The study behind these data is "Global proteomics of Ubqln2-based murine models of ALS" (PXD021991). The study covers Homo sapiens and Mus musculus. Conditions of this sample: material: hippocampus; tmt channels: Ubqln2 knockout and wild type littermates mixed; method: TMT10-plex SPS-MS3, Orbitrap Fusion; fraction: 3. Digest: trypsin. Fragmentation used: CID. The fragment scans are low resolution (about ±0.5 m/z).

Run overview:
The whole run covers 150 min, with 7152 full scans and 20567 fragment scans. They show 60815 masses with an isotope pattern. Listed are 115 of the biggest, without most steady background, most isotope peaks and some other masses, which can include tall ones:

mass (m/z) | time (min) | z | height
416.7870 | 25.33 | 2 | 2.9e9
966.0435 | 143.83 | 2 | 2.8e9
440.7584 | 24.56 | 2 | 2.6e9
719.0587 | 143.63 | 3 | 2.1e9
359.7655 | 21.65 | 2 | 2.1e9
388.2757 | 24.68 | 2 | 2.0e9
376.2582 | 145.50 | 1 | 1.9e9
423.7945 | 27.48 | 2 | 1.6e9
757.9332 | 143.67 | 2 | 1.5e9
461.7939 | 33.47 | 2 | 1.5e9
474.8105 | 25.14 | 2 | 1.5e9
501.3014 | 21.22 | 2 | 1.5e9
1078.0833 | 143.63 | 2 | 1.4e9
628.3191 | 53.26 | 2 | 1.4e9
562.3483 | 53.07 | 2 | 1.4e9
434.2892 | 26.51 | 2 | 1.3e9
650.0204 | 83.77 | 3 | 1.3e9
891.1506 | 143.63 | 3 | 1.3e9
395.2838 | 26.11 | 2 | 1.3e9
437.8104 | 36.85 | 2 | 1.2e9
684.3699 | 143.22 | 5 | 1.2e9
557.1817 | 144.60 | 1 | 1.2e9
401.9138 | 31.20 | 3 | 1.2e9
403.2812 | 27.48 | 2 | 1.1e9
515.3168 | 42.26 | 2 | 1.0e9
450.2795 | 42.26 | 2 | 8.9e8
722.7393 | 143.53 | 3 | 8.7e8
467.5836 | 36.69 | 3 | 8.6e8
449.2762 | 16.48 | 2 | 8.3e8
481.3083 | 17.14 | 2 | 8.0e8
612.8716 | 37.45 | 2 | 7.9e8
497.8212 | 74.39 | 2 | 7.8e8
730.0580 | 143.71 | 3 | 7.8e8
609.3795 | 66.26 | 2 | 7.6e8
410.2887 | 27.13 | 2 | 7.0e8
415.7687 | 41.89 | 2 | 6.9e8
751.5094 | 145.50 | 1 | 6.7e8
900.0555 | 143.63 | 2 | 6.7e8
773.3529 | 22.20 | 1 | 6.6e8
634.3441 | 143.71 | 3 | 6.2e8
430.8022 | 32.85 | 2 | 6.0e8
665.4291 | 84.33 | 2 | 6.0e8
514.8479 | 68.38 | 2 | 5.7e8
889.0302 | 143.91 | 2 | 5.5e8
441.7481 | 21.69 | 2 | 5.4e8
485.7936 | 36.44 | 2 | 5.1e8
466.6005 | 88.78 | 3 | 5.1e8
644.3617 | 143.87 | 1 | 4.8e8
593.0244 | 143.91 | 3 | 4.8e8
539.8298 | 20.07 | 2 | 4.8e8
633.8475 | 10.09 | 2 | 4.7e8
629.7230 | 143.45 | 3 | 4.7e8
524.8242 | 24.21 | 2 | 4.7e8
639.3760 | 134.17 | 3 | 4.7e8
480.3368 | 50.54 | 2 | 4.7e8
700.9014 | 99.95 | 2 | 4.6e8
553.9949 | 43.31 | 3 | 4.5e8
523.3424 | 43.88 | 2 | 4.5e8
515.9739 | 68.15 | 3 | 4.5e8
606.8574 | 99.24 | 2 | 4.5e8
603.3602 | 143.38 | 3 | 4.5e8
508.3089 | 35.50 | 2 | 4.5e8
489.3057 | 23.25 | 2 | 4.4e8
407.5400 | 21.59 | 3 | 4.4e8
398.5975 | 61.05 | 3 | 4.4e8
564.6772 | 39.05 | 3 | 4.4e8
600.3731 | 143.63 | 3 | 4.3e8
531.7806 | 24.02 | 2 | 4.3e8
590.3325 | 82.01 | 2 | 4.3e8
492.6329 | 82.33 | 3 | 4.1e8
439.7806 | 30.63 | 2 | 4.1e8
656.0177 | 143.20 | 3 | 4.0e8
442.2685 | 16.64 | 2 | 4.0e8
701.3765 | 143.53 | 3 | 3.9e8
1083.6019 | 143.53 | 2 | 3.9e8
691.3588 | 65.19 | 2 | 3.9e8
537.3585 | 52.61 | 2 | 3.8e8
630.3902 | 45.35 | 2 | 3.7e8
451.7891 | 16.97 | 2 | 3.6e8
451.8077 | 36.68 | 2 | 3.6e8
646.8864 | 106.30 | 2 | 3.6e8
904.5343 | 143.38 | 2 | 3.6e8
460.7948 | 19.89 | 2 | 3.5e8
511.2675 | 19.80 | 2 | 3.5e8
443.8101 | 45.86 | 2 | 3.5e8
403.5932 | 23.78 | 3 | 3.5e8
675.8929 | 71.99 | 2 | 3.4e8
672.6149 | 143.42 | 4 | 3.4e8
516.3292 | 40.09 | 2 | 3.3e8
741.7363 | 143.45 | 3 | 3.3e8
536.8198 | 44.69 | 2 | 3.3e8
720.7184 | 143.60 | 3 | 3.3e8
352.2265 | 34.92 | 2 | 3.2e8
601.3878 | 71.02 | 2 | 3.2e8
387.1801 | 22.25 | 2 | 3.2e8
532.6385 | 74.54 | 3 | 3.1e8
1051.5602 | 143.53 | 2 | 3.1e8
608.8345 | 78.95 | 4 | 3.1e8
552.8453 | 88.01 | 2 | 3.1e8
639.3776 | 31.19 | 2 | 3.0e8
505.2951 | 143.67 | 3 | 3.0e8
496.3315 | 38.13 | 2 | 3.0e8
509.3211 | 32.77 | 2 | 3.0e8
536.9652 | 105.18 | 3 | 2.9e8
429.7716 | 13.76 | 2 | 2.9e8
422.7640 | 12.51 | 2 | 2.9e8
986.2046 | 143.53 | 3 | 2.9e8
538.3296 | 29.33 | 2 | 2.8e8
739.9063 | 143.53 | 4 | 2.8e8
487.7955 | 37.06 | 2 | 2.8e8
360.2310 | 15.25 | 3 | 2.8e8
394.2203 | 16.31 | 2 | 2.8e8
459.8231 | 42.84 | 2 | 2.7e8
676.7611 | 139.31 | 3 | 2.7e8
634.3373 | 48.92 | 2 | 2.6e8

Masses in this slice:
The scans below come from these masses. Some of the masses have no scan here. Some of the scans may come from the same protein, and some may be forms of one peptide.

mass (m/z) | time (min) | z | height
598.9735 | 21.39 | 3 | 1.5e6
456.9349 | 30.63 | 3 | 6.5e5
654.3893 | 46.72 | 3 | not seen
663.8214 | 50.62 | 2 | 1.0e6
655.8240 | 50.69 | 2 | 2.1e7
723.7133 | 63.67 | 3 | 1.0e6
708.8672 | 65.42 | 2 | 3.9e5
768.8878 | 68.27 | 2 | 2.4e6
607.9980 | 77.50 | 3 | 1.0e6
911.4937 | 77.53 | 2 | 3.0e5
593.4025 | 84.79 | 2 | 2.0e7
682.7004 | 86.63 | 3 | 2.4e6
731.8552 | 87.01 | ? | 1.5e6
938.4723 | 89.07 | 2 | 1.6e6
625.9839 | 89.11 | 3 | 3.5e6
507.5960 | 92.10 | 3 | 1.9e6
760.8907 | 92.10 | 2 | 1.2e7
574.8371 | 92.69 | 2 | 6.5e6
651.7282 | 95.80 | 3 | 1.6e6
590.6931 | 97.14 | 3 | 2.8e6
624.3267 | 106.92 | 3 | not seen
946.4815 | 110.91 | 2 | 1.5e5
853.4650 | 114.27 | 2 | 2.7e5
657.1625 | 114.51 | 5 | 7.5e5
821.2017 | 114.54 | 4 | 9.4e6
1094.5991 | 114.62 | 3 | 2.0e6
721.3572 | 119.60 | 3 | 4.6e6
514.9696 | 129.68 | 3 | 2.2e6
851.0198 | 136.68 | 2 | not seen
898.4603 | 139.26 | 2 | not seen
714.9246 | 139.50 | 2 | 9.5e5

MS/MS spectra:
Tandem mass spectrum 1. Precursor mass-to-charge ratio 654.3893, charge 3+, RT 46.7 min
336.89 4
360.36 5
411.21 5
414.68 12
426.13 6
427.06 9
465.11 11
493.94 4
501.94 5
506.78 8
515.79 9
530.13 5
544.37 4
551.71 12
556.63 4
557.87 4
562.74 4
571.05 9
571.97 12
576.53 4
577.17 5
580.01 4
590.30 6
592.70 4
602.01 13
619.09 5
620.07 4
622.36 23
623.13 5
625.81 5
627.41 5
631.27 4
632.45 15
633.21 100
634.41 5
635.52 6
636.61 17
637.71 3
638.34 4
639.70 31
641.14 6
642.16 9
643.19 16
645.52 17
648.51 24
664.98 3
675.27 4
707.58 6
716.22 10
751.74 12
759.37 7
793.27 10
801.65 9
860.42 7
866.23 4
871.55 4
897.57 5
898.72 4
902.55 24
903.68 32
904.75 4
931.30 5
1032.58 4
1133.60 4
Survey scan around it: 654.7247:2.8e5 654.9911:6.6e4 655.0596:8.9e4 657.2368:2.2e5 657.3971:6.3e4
Peak labels: 360.36 = y3; 414.68 = b3++; 515.79 = b5++; 551.71 = b6++; 602.01 = b7++; 622.36 = y12-H2O++; 648.51 = prec-H2O+++; 759.37 = y7; 801.65 = b11++; 860.42 = y8; 1032.58 = y10; 1133.60 = y11
Top candidate: [TMT6plex]-K[TMT6plex]IQTTATTQAVQGR
Reliability: 0.99
Source protein: Neurobeachin (Nbea, Q9EPN1)

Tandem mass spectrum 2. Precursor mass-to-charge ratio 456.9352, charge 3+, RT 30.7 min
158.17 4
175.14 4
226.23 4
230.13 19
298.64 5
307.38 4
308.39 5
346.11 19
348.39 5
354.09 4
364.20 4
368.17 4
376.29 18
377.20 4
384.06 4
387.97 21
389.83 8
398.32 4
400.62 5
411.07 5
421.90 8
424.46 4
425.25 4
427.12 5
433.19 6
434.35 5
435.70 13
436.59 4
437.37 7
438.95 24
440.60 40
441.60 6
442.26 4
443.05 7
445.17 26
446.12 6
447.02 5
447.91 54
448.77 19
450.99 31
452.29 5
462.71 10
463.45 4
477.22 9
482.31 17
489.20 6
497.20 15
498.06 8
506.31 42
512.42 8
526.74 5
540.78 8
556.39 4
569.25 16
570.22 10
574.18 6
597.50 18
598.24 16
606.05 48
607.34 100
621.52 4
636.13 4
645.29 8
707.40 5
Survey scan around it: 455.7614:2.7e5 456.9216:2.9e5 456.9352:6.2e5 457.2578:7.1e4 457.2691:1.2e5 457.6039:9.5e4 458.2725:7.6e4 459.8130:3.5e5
Peak labels: 175.14 = y1; 346.11 = y4; 435.70 = y9++; 445.17 = y5; 446.12 = y5 isotope; 450.99 = prec-H2O+++; 462.71 = b6++; 482.31 = b2-NH3; 512.42 = b7++; 540.78 = b8++; 569.25 = b9++; 574.18 = y6; 598.24 = b10++; 645.29 = y7
Top candidate: [TMT6plex]-RLPQAEVGGGR
Reliability: 0.99
Source protein: EP300-interacting inhibitor of differentiation 2 (Eid2, Q6X7S9)

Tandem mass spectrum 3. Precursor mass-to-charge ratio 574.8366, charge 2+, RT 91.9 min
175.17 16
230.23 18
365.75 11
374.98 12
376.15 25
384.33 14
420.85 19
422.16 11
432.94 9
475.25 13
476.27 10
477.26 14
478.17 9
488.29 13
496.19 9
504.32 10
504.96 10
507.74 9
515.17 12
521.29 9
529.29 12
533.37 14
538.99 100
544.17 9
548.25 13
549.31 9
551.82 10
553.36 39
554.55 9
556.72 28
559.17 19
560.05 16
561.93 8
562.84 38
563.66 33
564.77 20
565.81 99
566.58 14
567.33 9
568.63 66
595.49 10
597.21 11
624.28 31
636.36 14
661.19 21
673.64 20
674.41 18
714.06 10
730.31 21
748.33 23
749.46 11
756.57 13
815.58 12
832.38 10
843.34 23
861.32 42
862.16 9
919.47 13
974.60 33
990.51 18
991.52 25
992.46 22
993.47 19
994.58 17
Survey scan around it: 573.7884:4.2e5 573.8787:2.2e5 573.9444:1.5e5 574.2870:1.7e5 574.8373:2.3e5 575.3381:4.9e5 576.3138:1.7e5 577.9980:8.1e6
Peak labels: 175.17 = y1; 477.26 = b2; 488.29 = y4; 548.25 = b3; 565.81 = prec-H2O++; 661.19 = b4; 730.31 = b5-H2O; 748.33 = b5; 749.46 = b5 isotope; 832.38 = y7; 843.34 = b6-H2O; 861.32 = b6; 862.16 = b6 isotope; 974.60 = b7
Top candidate: [TMT6plex]-SC[Carbamidomethyl]ALSLLR
Reliability: 0.99
Source protein: SH2 domain-containing protein 5 (Sh2d5, Q8JZW5)

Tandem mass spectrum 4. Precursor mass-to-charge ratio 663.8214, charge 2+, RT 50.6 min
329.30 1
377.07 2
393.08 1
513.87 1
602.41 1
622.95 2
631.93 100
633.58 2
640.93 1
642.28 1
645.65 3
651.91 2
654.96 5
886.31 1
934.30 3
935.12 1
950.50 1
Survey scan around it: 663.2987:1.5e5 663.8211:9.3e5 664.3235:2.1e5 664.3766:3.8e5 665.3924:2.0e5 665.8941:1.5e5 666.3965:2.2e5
Peak labels: 377.07 = y3; 654.96 = prec-H2O++
Top candidate: [TMT6plex]-GLNSSM[Oxidation]DMAR
Reliability: 0.35
Other contenders: [TMT6plex]-GLNSSMDM[Oxidation]AR (0.25)
The site of the modification is ambiguous.
Source protein: Ras/Rap GTPase-activating protein SynGAP (Syngap1, F6SEU4), if the peptide is right

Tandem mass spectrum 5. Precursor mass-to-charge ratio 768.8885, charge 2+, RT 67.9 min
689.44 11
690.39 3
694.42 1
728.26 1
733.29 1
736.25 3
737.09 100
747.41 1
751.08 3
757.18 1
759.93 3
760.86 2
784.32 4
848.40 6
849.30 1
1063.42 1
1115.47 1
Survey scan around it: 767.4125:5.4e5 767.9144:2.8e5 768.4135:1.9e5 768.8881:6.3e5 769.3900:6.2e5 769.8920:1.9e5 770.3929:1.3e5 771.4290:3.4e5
Peak labels: 689.44 = y5; 690.39 = y5 isotope; 759.93 = prec-H2O++; 848.40 = b5; 849.30 = b5 isotope
Top candidate: [TMT6plex]-QM[Oxidation]VEDSQWLR
Reliability: 0.90
Source protein: Protein-tyrosine kinase 2-beta (Ptk2b, Q9QVP9)

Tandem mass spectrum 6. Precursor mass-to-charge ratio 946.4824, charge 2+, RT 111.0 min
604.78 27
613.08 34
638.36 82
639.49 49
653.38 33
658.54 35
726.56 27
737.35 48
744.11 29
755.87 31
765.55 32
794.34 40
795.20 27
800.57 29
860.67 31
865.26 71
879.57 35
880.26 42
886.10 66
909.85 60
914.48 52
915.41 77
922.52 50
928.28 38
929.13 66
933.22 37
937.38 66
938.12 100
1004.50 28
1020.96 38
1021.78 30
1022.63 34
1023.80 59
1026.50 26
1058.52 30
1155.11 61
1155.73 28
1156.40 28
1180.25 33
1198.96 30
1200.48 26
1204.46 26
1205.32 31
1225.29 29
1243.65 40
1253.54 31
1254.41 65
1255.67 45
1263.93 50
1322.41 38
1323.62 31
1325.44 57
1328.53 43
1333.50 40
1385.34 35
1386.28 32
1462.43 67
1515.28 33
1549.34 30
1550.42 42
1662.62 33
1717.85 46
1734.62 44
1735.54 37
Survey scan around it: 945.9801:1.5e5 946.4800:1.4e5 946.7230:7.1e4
Peak labels: 638.36 = b4; 737.35 = b5; 794.34 = b6; 937.38 = y8; 1243.65 = b10; 1253.54 = y11
Top candidate: [TMT6plex]-LSHAVGC[Carbamidomethyl]AFAAC[Carbamidomethyl]LER with an M+1 precursor
Reliability: 0.40
Source protein: Protein numb homolog (Numb, Q9QZS3) (or a close relative), if the peptide is right

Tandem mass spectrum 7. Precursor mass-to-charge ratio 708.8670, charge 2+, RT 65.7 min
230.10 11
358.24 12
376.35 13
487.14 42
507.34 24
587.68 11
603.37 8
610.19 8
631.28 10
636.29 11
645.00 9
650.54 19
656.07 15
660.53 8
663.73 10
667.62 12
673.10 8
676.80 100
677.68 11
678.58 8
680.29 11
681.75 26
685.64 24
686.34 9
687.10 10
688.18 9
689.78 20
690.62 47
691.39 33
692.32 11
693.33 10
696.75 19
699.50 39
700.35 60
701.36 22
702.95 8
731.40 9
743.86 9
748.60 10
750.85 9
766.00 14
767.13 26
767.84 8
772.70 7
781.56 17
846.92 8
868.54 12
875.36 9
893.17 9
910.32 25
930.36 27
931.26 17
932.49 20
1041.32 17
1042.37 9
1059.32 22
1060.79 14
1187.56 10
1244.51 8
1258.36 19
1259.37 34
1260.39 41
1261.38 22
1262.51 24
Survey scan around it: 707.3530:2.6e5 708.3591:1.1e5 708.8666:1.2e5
Peak labels: 358.24 = b1 or y1-H2O; 376.35 = y1; 487.14 = b2; 507.34 = y2; 636.29 = y3; 699.50 = prec-H2O++; 767.13 = y4; 910.32 = b5; 930.36 = y5; 931.26 = y5 isotope; 1041.32 = b6; 1042.37 = b6 isotope; 1059.32 = y6
Top candidate: [TMT6plex]-QEYMEMK[TMT6plex]
Reliability: 0.99
Source protein: E3 ubiquitin/ISG15 ligase TRIM25 (Trim25, Q61510)

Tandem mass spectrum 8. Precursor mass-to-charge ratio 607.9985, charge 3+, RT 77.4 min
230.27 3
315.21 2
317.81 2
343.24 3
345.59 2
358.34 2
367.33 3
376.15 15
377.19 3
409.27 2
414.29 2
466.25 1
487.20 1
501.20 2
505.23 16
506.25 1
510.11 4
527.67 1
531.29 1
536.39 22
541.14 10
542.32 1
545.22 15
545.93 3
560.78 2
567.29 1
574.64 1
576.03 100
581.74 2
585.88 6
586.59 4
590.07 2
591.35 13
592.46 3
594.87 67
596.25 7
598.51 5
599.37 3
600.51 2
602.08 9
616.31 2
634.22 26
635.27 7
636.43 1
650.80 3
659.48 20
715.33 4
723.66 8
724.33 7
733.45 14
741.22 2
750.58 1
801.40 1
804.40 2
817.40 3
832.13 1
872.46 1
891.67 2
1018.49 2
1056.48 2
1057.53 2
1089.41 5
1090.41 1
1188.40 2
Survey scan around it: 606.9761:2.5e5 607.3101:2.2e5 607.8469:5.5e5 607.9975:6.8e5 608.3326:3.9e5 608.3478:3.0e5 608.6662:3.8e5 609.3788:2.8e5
Peak labels: 315.21 = a1; 343.24 = b1; 367.33 = y4++; 376.15 = y1; 377.19 = y1 isotope; 505.23 = y2; 506.25 = y2 isotope; 536.39 = b8-H2O++; 545.22 = b8++; 585.88 = b9-H2O++; 594.87 = b9++; 602.08 = prec-H2O+++; 616.31 = y3-H2O; 634.22 = y3; 635.27 = y3 isotope; 659.48 = b10++; 733.45 = y4; 817.40 = b5; 1089.41 = b8; 1090.41 = b8 isotope
Top candidate: [TMT6plex]-ISC[Carbamidomethyl]QVNSAVEEK[TMT6plex]
Reliability: 0.99
Source protein: Anillin (Anln, Q8K298)

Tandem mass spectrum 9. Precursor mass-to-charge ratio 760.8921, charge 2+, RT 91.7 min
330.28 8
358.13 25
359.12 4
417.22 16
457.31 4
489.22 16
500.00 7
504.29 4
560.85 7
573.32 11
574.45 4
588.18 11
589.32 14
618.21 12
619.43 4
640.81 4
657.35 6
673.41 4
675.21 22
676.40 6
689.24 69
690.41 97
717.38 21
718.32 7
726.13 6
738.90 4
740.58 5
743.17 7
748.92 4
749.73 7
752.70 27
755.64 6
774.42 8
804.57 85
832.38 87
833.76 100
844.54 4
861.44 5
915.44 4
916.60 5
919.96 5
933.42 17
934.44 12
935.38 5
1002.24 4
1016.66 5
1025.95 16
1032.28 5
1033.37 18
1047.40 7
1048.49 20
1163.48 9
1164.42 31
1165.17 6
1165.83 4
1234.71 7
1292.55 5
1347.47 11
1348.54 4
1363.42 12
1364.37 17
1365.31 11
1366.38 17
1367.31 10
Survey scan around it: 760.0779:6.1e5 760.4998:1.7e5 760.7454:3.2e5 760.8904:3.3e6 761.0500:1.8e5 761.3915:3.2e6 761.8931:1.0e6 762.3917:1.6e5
Peak labels: 330.28 = a1; 358.13 = b1; 359.12 = b1 isotope; 457.31 = y3-NH3; 489.22 = b2; 573.32 = y9-H2O++; 588.18 = b3; 689.24 = y5; 717.38 = b4; 718.32 = b4 isotope; 804.57 = y6; 832.38 = b5; 915.44 = y7-H2O; 933.42 = y7; 934.44 = y7 isotope; 1047.40 = b7; 1163.48 = y9
Top candidate: [TMT6plex]-QMVEDSQWLR
Reliability: 0.99
Source protein: Protein-tyrosine kinase 2-beta (Ptk2b, Q9QVP9)

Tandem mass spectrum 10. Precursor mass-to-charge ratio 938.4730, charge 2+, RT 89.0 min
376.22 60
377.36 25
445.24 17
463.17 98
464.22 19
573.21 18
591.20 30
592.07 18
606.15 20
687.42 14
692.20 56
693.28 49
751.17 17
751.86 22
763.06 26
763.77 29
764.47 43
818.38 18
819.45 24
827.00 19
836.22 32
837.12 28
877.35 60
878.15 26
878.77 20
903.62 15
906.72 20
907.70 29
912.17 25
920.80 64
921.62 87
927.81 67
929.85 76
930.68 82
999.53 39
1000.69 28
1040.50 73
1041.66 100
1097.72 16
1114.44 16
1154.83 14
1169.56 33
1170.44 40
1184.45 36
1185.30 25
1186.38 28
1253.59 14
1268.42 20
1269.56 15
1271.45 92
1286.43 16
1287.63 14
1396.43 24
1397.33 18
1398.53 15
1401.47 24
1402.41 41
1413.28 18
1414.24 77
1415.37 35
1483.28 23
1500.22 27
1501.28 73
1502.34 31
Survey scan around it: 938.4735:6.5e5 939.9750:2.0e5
Peak labels: 376.22 = y1 or b3; 445.24 = y2-H2O; 463.17 = y2; 464.22 = y2 isotope; 573.21 = y3-H2O; 591.20 = y3; 606.15 = b5; 692.20 = y4; 818.38 = b7-H2O; 836.22 = b7; 877.35 = y6; 878.15 = y6 isotope; 999.53 = b8; 1000.69 = b8 isotope; 1040.50 = y7; 1169.56 = y8; 1184.45 = b10; 1185.30 = b10 isotope; 1253.59 = y9-NH3; 1268.42 = b11-NH3; 1269.56 = b11-NH3 isotope; 1396.43 = b12-NH3; 1397.33 = b12-NH3 isotope; 1401.47 = y10
Top candidate: FVEVMTEYNATQSK[TMT6plex]
Reliability: 0.99
Source protein: Syntaxin-1B (Stx1b, P61264)

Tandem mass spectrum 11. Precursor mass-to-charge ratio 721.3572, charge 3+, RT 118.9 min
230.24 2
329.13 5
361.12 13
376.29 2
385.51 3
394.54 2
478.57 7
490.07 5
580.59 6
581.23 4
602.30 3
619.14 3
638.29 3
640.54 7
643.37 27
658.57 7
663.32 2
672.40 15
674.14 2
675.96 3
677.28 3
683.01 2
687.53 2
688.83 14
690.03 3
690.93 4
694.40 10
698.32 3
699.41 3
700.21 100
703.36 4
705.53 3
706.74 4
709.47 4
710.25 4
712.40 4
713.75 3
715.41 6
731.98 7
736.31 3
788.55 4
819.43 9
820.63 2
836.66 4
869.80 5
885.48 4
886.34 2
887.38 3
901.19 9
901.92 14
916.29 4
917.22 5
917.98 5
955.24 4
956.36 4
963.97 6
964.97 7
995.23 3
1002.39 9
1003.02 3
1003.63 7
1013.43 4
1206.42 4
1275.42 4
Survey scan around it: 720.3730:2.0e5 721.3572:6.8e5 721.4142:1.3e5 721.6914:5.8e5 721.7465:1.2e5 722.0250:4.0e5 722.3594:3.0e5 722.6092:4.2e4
Peak labels: 329.13 = b1; 361.12 = y2; 490.07 = y3; 619.14 = y4; 638.29 = y10++; 672.40 = b10++; 819.43 = y6; 820.63 = y6 isotope; 887.38 = b6; 901.92 = b14++; 956.36 = y7; 1002.39 = b7; 1013.43 = y8; 1206.42 = b9; 1275.42 = y10
Top candidate: [TMT6plex]-VPM[Oxidation]NTVDFGHVTEEWR
Reliability: 0.99
Source protein: Synaptotagmin-1 (Syt1, P46096)

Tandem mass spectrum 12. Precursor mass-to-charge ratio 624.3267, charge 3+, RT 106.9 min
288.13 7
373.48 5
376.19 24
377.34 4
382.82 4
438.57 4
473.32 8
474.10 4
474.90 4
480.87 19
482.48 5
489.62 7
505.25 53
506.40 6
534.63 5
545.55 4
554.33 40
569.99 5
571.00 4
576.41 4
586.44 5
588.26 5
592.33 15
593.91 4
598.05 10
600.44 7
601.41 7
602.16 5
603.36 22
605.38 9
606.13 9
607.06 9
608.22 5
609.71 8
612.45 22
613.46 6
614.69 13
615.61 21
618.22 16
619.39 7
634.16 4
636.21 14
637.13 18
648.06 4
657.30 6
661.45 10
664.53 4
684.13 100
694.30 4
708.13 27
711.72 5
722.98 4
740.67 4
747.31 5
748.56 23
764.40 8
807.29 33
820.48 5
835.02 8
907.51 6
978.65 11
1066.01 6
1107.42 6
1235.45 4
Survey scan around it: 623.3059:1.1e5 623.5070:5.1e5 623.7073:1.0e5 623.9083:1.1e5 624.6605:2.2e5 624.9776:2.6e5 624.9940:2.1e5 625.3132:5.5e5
Peak labels: 376.19 = y1; 377.34 = y1 isotope; 480.87 = b7-H2O++; 505.25 = y2; 506.40 = y2 isotope; 554.33 = b8++; 609.71 = b9-H2O++ or b9-NH3++; 636.21 = y3; 684.13 = b10++; 747.31 = y4-NH3; 748.56 = b11++ or y11-NH3++; 764.40 = y4; 820.48 = b5; 907.51 = b6; 1107.42 = b8; 1235.45 = b9
Top candidate: [TMT6plex]-ELNFSSAEQMEK[TMT6plex]
Reliability: 0.99
Source protein: Retinal rod rhodopsin-sensitive cGMP 3',5'-cyclic phosphodiesterase subunit delta (Pde6d, O55057)

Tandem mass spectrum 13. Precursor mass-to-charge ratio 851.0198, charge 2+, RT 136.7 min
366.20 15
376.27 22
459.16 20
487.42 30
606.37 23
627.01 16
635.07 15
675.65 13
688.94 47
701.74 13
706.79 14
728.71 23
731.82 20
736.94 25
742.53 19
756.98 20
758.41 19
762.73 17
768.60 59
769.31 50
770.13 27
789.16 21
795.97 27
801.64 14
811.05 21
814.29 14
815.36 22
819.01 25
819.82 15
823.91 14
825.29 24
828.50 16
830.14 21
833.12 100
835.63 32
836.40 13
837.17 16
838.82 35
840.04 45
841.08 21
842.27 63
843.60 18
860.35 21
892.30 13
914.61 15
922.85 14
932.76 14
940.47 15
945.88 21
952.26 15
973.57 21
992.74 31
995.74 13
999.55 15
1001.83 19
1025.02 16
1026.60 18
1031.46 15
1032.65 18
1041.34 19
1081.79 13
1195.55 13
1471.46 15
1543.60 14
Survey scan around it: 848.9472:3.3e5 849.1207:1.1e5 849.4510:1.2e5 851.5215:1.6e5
Peak labels: 376.27 = y1; 459.16 = a3; 487.42 = y7++ or b3; 789.16 = y5; 842.27 = prec-H2O++; 860.35 = y6; 973.57 = y7; 1026.60 = b8; 1195.55 = b10-NH3
Top candidate: [TMT6plex]-GSIIQLANGELK[TMT6plex]
Reliability: 0.98
Source protein: Ataxin-1 (Atxn1, P54254)

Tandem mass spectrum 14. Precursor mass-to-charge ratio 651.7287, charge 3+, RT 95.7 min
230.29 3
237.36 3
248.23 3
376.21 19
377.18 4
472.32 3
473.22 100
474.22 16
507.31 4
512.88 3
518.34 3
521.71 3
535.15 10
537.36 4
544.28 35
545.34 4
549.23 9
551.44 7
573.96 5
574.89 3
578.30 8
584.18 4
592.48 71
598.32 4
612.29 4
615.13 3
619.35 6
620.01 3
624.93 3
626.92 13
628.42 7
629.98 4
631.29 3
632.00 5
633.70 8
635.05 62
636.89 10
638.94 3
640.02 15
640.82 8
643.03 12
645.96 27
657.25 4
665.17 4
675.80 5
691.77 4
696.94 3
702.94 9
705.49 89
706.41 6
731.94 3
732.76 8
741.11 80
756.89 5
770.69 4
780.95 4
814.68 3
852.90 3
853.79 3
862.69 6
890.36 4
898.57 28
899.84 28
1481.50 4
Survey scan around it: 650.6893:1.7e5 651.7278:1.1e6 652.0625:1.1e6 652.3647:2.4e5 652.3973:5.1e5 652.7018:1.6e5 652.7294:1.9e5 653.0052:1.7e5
Peak labels: 376.21 = y1; 377.18 = y1 isotope; 473.22 = y2; 474.22 = y2 isotope; 535.15 = b7++; 544.28 = y3; 545.34 = y3 isotope; 549.23 = b2; 592.48 = b8++; 640.02 = b9-H2O++; 657.25 = y4; 702.94 = y11++; 705.49 = b10++; 731.94 = b11-H2O++; 741.11 = b11++
Top candidate: [TMT6plex]-YRPPPQTNLLAPK[TMT6plex]
Reliability: 0.99
Source protein: Protein-tyrosine kinase 2-beta (Ptk2b, Q9QVP9)

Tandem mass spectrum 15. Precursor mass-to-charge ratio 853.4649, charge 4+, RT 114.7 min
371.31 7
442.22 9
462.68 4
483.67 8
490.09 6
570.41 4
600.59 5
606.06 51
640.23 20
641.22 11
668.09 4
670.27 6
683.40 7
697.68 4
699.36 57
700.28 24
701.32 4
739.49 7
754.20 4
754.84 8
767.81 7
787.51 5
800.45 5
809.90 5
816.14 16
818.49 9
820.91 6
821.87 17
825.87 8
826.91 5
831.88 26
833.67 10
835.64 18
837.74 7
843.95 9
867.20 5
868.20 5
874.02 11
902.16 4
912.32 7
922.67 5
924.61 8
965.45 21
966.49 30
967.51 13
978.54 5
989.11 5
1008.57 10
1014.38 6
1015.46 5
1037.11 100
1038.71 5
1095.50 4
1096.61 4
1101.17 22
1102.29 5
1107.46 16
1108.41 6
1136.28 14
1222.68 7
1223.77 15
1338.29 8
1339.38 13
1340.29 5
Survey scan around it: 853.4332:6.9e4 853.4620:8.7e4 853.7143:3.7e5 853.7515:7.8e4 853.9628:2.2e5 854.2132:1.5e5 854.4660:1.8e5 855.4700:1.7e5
Peak labels: 371.31 = y3; 442.22 = y4; 483.67 = y9++; 606.06 = b10++; 683.40 = y6; 699.36 = b5; 700.28 = b5 isotope; 818.49 = y16++; 867.20 = y17++; 924.61 = b7; 966.49 = y9; 967.51 = y9 isotope; 1037.11 = y21++; 1095.50 = y10; 1101.17 = y22++
Top candidate: [TMT6plex]-TAVVVPQSQAQPATAPQAAAAQEPGQ[Deamidated]IQAPVR
Reliability: 0.35
Other contenders: [TMT6plex]-TAVVVPQSQAQPATAPQ[Deamidated]AAAAQEPGQIQAPVR (0.25); [TMT6plex]-TAVVVPQSQAQPATAPQAAAAQEPGQIQ[Deamidated]APVR (0.10); [TMT6plex]-TAVVVPQSQAQ[Deamidated]PATAPQAAAAQEPGQIQAPVR (0.05)
The site of the modification is ambiguous.
Source protein: AP2-associated protein kinase 1 (Aak1, Q3UHJ0), if the peptide is right

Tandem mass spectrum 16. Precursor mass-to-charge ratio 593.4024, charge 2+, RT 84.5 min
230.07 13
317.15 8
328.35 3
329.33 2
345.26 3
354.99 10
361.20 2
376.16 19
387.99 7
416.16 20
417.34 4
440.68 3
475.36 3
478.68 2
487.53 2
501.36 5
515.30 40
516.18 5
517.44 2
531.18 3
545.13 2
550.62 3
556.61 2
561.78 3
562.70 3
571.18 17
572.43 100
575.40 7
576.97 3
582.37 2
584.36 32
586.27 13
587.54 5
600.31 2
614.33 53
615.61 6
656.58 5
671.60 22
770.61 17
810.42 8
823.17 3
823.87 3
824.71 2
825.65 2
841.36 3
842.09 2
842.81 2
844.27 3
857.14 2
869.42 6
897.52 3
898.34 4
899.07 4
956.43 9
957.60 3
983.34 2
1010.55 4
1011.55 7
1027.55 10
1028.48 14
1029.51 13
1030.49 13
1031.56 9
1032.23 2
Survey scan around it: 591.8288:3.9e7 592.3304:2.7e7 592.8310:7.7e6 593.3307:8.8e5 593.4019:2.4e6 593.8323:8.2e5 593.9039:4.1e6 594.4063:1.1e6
Peak labels: 317.15 = b1; 376.16 = y1; 416.16 = b2; 417.34 = b2 isotope; 475.36 = y2; 515.30 = b3; 516.18 = b3 isotope; 572.43 = y3; 584.36 = prec-H2O++; 586.27 = a4; 614.33 = b4; 671.60 = y4; 770.61 = y5; 810.42 = b6; 869.42 = y6
Top candidate: [TMT6plex]-SVVVPVK[TMT6plex]
Reliability: 0.99
Source protein: Neurobeachin (Nbea, Q9EPN1)

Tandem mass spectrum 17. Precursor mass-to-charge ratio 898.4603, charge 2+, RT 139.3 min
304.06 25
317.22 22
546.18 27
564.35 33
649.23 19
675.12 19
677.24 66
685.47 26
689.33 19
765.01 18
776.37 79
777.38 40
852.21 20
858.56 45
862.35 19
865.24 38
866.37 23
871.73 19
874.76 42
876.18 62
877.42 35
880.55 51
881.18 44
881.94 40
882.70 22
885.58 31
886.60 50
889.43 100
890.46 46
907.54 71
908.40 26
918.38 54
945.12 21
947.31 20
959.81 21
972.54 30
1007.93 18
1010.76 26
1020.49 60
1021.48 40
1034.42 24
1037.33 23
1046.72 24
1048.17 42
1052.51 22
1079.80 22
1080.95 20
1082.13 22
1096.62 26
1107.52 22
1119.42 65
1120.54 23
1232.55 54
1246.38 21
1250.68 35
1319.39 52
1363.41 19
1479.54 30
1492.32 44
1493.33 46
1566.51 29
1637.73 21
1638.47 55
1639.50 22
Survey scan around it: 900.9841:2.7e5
Peak labels: 304.06 = y2; 317.22 = b1; 546.18 = y4 or b3-H2O; 564.35 = b3; 649.23 = a4; 675.12 = y5; 677.24 = b4; 776.37 = y6 or b5; 907.54 = b6; 908.40 = b6 isotope; 1020.49 = y8; 1021.48 = y8 isotope; 1119.42 = y9; 1120.54 = y9 isotope; 1232.55 = y10; 1250.68 = b9; 1319.39 = y11; 1479.54 = y12
Top candidate: [TMT6plex]-SC[Carbamidomethyl]SIVMLTELEER
Reliability: 0.99
Source protein: Receptor-type tyrosine-protein phosphatase alpha (Ptpra, P18052)

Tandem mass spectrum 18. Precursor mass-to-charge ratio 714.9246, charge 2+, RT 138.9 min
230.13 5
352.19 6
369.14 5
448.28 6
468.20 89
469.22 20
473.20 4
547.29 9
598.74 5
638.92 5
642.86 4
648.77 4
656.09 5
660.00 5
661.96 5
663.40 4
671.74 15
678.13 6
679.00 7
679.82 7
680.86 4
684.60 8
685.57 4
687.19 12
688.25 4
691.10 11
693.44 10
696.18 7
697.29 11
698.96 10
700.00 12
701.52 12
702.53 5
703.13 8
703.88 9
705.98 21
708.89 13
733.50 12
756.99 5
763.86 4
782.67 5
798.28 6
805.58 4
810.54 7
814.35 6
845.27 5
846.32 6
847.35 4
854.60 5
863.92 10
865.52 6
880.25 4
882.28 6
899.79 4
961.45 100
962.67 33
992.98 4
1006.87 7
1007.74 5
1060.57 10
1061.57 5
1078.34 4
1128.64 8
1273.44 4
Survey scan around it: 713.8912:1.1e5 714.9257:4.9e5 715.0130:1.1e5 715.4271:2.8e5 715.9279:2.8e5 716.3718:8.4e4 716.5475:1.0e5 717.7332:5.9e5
Peak labels: 352.19 = y3-NH3; 369.14 = y3; 448.28 = b2; 468.20 = y4; 469.22 = y4 isotope; 547.29 = b3; 705.98 = prec-H2O++; 733.50 = b5; 865.52 = y8-NH3; 961.45 = b7; 1060.57 = b8; 1061.57 = b8 isotope; 1128.64 = y10
Top candidate: [TMT6plex]-AFVSVLDVPPR
Reliability: 0.99
Source protein: Neurofascin (Nfasc, Q810U3)

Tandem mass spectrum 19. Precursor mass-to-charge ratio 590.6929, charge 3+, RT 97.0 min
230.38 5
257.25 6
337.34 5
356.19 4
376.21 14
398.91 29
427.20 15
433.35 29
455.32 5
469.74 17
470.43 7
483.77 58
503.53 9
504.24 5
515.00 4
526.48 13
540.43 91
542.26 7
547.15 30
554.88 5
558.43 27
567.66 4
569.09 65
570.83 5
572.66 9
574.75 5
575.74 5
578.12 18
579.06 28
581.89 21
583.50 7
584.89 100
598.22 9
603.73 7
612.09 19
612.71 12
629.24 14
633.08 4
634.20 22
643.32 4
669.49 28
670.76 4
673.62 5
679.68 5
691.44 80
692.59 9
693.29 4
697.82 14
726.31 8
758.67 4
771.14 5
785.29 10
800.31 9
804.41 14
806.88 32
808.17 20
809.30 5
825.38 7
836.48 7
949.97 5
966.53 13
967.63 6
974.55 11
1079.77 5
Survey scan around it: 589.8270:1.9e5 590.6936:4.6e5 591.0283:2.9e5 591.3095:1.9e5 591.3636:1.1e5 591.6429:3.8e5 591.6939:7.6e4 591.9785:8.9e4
Peak labels: 376.21 = y1; 398.91 = b5++; 427.20 = b6++; 433.35 = y2; 483.77 = b7++; 540.43 = b8++; 547.15 = y3; 569.09 = b9++; 584.89 = prec-H2O+++; 612.71 = b10++; 634.20 = y4; 669.49 = b11++; 691.44 = y5; 692.59 = y5 isotope; 697.82 = b12++; 804.41 = y6; 966.53 = b7; 967.63 = b7 isotope; 974.55 = y8; 1079.77 = b8
Top candidate: [TMT6plex]-RLPAEGLLGSNGK[TMT6plex]
Reliability: 0.99
Source protein: SH2 domain-containing protein 5 (Sh2d5, Q8JZW5)

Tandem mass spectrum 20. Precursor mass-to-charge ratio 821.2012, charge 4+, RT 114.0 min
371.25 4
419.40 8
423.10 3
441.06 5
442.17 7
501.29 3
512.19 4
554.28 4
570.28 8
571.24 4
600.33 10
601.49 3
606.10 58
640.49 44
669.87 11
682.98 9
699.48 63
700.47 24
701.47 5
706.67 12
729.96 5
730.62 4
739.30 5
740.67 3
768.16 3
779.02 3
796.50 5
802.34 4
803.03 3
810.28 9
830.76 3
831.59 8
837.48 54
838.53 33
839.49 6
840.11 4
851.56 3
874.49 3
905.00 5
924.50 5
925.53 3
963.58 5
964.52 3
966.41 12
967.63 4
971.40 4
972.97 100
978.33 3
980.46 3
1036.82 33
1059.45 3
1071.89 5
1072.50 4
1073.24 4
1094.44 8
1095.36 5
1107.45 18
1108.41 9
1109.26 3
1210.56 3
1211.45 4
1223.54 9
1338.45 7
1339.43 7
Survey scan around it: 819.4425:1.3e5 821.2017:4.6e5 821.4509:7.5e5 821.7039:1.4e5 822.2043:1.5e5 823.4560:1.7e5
Peak labels: 371.25 = y3; 442.17 = y4; 501.29 = b3; 570.28 = y5; 600.33 = b4; 601.49 = b4 isotope; 606.10 = b10++; 669.87 = b11++; 699.48 = b5; 700.47 = b5 isotope; 796.50 = b6; 802.34 = y16++; 837.48 = y8; 838.53 = y8 isotope; 840.11 = b15++; 924.50 = b7; 925.53 = b7 isotope; 966.41 = y9; 972.97 = y20++; 1036.82 = y21++; 1071.89 = y22++; 1210.56 = b10; 1223.54 = b23++
Top candidate: [TMT6plex]-TAVVVPQSQAQPATAPQAAAAQEPGIQAPVR
Reliability: 0.99
Source protein: a variant or close relative of AP2-associated protein kinase 1 (Aak1, Q3UHJ0)

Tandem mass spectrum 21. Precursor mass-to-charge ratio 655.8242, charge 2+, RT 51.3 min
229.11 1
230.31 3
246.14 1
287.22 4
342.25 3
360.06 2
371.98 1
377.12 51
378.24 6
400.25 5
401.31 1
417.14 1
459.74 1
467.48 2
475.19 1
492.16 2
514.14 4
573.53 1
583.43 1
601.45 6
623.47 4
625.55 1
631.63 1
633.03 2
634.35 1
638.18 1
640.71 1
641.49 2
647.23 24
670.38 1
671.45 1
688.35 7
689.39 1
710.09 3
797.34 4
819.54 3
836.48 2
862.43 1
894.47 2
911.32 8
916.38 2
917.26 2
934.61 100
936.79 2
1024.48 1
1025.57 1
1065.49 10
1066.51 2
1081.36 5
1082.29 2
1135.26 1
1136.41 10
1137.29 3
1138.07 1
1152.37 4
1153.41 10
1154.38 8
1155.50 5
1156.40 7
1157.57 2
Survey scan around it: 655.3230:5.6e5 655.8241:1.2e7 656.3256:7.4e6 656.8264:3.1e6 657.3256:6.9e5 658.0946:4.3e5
Peak labels: 287.22 = b1; 360.06 = y3-NH3; 377.12 = y3; 378.24 = y3 isotope; 400.25 = b2; 401.31 = b2 isotope; 492.16 = y4; 514.14 = b3; 601.45 = b4; 688.35 = b5; 689.39 = b5 isotope; 710.09 = y6; 797.34 = y7; 819.54 = b6; 911.32 = y8; 934.61 = b7; 1065.49 = b8; 1066.51 = b8 isotope; 1136.41 = b9; 1137.29 = b9 isotope
Top candidate: [TMT6plex]-GLNSSMDMAR
Reliability: 0.99
Source protein: Ras/Rap GTPase-activating protein SynGAP (Syngap1, F6SEU4)

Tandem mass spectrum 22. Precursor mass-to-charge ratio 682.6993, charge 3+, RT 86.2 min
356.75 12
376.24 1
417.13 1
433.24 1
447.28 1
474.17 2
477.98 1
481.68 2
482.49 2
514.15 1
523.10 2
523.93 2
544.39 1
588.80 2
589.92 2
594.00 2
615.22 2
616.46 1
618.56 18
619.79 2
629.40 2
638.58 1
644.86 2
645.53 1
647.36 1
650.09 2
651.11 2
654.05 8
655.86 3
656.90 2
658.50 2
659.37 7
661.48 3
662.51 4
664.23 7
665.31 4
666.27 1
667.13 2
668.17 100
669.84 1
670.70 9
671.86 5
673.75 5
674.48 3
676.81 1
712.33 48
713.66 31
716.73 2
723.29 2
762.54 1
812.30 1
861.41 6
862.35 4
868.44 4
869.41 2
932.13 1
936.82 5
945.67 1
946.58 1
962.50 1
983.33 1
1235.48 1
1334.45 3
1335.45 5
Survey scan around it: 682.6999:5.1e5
Peak labels: 356.75 = y6++; 618.56 = b10++; 662.51 = y13-H2O++; 668.17 = b11++; 712.33 = y6; 861.41 = b6; 862.35 = b6 isotope; 868.44 = y8; 869.41 = y8 isotope; 1334.45 = b11
Top candidate: [TMT6plex]-LSQM[Oxidation]GVTTDGVPAQQLR
Reliability: 0.99
Source protein: Ras/Rap GTPase-activating protein SynGAP (Syngap1, F6SEU4)

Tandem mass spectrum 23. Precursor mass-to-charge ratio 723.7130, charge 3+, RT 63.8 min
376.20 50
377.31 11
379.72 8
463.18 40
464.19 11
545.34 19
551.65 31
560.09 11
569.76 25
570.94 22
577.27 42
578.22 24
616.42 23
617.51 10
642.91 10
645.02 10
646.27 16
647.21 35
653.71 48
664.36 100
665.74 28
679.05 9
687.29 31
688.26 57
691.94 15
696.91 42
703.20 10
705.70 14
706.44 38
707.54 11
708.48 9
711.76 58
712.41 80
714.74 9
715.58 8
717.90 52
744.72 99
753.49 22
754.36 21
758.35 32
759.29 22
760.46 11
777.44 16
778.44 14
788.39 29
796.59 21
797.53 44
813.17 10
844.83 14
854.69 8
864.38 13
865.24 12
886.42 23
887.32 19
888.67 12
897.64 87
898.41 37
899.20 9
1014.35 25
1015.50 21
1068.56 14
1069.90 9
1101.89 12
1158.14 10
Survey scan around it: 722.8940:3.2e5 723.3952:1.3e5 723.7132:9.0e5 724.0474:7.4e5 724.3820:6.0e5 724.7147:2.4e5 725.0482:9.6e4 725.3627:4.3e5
Peak labels: 376.20 = y1; 377.31 = y1 isotope; 463.18 = y2; 464.19 = y2 isotope; 545.34 = b3; 551.65 = b9++; 577.27 = y3; 616.42 = b4; 617.51 = b4 isotope; 646.27 = y4-H2O; 653.71 = b11++; 664.36 = y4; 687.29 = b5; 696.91 = b12++; 706.44 = y11++; 717.90 = prec-H2O+++; 753.49 = b13++; 758.35 = b6; 777.44 = y5; 813.17 = y14++; 844.83 = b15-H2O++; 864.38 = y6; 886.42 = b7; 897.64 = b16++; 1068.56 = y8
Top candidate: [TMT6plex]-SDIAAAQQSGM[Oxidation]SLSNSK[TMT6plex]
Reliability: 0.99
Source protein: Septin 8 (Septin8, B1AQZ0)

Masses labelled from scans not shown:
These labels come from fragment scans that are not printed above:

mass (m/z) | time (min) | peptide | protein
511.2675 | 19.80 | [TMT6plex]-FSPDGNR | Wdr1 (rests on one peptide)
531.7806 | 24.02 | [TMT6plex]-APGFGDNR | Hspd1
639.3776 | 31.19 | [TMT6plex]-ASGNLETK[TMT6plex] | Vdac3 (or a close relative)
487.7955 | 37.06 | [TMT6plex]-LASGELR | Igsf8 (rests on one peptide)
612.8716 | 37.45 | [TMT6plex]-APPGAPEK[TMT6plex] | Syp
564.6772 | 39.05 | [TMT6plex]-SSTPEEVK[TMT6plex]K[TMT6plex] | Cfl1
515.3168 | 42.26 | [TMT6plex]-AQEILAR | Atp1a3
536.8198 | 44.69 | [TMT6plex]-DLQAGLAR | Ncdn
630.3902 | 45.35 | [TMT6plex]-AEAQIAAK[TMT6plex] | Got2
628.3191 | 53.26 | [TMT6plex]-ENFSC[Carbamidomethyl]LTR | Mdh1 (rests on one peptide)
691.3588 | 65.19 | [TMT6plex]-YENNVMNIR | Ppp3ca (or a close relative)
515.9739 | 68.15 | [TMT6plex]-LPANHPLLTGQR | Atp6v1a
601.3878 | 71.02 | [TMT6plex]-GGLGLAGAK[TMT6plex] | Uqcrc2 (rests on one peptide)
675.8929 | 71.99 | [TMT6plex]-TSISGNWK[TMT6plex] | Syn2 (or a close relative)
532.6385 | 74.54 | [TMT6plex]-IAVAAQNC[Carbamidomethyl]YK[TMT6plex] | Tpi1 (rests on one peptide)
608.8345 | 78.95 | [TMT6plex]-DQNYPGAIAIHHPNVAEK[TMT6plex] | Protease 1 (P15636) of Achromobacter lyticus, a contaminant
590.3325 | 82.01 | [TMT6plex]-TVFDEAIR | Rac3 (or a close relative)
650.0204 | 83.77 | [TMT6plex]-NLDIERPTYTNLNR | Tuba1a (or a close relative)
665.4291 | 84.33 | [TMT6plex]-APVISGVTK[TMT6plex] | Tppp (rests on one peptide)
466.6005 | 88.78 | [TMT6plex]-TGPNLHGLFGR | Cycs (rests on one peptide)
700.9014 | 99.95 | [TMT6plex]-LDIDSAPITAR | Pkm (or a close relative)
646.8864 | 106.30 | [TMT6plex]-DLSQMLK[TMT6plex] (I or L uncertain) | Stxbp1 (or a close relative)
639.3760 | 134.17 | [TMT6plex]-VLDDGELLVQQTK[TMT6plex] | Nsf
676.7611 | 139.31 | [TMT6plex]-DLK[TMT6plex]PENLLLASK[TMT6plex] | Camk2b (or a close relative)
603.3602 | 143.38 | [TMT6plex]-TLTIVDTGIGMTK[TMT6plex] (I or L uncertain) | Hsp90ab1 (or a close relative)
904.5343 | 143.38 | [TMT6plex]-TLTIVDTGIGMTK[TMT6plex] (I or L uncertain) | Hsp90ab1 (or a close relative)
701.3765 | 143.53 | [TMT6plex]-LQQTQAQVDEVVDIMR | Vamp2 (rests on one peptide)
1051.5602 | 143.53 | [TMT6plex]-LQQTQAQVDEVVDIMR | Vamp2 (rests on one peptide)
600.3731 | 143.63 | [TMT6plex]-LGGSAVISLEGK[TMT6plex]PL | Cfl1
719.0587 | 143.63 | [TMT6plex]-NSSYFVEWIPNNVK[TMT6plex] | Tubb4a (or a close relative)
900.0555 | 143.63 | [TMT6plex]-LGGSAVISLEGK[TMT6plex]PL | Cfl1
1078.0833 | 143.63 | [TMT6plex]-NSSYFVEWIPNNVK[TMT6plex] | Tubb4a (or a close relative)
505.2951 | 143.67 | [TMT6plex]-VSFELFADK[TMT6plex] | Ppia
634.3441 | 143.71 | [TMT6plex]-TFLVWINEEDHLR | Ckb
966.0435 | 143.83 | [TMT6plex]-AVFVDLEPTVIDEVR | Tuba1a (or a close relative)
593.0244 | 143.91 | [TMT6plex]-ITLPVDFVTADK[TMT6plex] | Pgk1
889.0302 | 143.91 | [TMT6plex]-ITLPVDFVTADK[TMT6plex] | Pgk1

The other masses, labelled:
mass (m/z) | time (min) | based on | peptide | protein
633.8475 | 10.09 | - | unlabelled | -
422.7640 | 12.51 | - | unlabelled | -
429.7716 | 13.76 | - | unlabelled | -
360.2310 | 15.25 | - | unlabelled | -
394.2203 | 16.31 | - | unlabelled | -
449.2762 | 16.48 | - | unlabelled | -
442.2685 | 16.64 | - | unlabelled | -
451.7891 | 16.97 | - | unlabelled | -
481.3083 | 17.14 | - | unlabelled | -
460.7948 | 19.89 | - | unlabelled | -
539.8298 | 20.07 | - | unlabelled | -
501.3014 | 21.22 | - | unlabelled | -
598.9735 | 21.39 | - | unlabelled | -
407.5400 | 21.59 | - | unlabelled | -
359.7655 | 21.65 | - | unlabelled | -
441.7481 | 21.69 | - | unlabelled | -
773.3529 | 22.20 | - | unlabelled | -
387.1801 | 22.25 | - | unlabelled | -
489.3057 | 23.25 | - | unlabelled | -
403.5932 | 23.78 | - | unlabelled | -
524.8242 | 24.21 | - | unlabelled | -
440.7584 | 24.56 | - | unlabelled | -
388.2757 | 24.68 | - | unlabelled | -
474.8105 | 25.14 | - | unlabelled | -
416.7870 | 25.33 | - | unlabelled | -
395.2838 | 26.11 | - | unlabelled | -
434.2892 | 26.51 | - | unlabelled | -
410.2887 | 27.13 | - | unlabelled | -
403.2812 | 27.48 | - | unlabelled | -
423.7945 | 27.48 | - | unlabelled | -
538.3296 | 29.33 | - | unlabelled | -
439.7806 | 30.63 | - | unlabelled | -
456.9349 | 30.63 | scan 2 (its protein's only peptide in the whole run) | [TMT6plex]-RLPQAEVGGGR | Eid2 (rests on one peptide)
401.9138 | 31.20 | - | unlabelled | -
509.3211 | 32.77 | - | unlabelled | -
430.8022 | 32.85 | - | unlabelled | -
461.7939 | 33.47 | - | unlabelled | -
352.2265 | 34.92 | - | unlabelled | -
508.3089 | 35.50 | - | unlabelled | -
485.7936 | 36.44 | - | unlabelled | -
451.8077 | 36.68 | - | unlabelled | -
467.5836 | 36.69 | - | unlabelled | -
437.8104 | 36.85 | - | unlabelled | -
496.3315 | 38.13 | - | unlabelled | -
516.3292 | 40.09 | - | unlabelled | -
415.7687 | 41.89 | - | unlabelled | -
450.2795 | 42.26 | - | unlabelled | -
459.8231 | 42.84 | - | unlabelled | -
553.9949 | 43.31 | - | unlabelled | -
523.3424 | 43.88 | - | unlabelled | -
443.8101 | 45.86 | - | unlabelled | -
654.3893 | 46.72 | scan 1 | [TMT6plex]-K[TMT6plex]IQTTATTQAVQGR | Nbea
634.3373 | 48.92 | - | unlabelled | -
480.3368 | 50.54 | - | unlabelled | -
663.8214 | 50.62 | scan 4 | [TMT6plex]-GLNSSM[Oxidation]DMAR (only a guess) | Syngap1, if the peptide is right
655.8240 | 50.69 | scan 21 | [TMT6plex]-GLNSSMDMAR | Syngap1
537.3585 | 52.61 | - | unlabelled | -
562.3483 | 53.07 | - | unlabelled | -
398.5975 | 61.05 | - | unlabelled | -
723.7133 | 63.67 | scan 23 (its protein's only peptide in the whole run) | [TMT6plex]-SDIAAAQQSGM[Oxidation]SLSNSK[TMT6plex] | Septin8 (rests on one peptide)
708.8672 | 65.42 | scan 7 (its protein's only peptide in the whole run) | [TMT6plex]-QEYMEMK[TMT6plex] | Trim25 (rests on one peptide)
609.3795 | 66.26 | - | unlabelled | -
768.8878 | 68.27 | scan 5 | [TMT6plex]-QM[Oxidation]VEDSQWLR | Ptk2b
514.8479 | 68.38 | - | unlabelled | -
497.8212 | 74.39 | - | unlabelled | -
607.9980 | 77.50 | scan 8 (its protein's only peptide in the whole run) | [TMT6plex]-ISC[Carbamidomethyl]QVNSAVEEK[TMT6plex] | Anln (rests on one peptide)
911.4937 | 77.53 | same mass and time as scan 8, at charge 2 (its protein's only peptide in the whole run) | [TMT6plex]-ISC[Carbamidomethyl]QVNSAVEEK[TMT6plex] | Anln (rests on one peptide)
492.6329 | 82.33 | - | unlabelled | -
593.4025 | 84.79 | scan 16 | [TMT6plex]-SVVVPVK[TMT6plex] | Nbea
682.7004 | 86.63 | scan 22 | [TMT6plex]-LSQM[Oxidation]GVTTDGVPAQQLR | Syngap1
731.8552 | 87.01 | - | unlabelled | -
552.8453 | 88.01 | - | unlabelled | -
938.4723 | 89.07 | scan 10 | FVEVMTEYNATQSK[TMT6plex] | Stx1b
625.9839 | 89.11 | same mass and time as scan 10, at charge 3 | FVEVMTEYNATQSK[TMT6plex] | Stx1b
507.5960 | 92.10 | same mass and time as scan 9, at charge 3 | [TMT6plex]-QMVEDSQWLR | Ptk2b
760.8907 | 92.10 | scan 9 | [TMT6plex]-QMVEDSQWLR | Ptk2b
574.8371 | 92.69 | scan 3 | [TMT6plex]-SC[Carbamidomethyl]ALSLLR | Sh2d5
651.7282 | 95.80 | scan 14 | [TMT6plex]-YRPPPQTNLLAPK[TMT6plex] | Ptk2b
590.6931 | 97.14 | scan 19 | [TMT6plex]-RLPAEGLLGSNGK[TMT6plex] | Sh2d5
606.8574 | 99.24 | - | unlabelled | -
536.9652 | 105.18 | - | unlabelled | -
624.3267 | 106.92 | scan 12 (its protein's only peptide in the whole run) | [TMT6plex]-ELNFSSAEQMEK[TMT6plex] | Pde6d (rests on one peptide)
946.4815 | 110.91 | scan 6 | [TMT6plex]-LSHAVGC[Carbamidomethyl]AFAAC[Carbamidomethyl]LER with an M+1 precursor (only a guess) | Numb (or a close relative), if the peptide is right
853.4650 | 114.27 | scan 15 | [TMT6plex]-TAVVVPQSQAQPATAPQAAAAQEPGQ[Deamidated]IQAPVR (only a guess) | Aak1, if the peptide is right
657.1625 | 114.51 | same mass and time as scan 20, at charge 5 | [TMT6plex]-TAVVVPQSQAQPATAPQAAAAQEPGIQAPVR | a variant or close relative of Aak1
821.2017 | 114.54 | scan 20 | [TMT6plex]-TAVVVPQSQAQPATAPQAAAAQEPGIQAPVR | a variant or close relative of Aak1
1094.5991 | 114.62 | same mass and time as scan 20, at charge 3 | [TMT6plex]-TAVVVPQSQAQPATAPQAAAAQEPGIQAPVR | a variant or close relative of Aak1
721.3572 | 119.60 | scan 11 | [TMT6plex]-VPM[Oxidation]NTVDFGHVTEEWR | Syt1
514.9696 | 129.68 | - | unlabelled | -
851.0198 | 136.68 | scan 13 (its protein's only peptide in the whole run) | [TMT6plex]-GSIIQLANGELK[TMT6plex] | Atxn1 (rests on one peptide)
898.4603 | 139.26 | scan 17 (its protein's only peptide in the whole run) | [TMT6plex]-SC[Carbamidomethyl]SIVMLTELEER | Ptpra (rests on one peptide)
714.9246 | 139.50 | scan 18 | [TMT6plex]-AFVSVLDVPPR | Nfasc
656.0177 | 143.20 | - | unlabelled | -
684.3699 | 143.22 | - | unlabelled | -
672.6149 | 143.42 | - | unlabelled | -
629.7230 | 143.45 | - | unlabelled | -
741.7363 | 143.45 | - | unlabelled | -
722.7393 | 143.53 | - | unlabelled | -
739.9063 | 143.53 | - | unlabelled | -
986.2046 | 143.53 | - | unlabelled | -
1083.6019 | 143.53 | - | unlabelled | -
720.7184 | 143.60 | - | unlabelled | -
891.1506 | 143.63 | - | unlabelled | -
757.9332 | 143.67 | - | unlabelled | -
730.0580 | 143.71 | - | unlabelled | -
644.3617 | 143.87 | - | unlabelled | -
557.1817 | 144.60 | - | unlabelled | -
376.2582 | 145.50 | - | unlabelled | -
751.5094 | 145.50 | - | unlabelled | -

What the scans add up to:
- Scans 1 and 16: 2 peptides of Neurobeachin (Nbea, Q9EPN1). These scans cover residues 1269-1282 and 1780-1786 of its 2936 residues.
- Scans 3 and 19: 2 peptides of SH2 domain-containing protein 5 (Sh2d5, Q8JZW5). These scans cover residues 203-215 and 310-317 of its 429 residues.
- Scans 5, 9 and 14: 2 peptides of Protein-tyrosine kinase 2-beta (Ptk2b, Q9QVP9). These scans cover residues 722-734 and 814-823 of its 1009 residues.
- Scans 21 and 22: 2 peptides of Ras/Rap GTPase-activating protein SynGAP (Syngap1, F6SEU4). These scans cover residues 776-785 and 906-922 of its 1340 residues. Scan 4 may belong here too.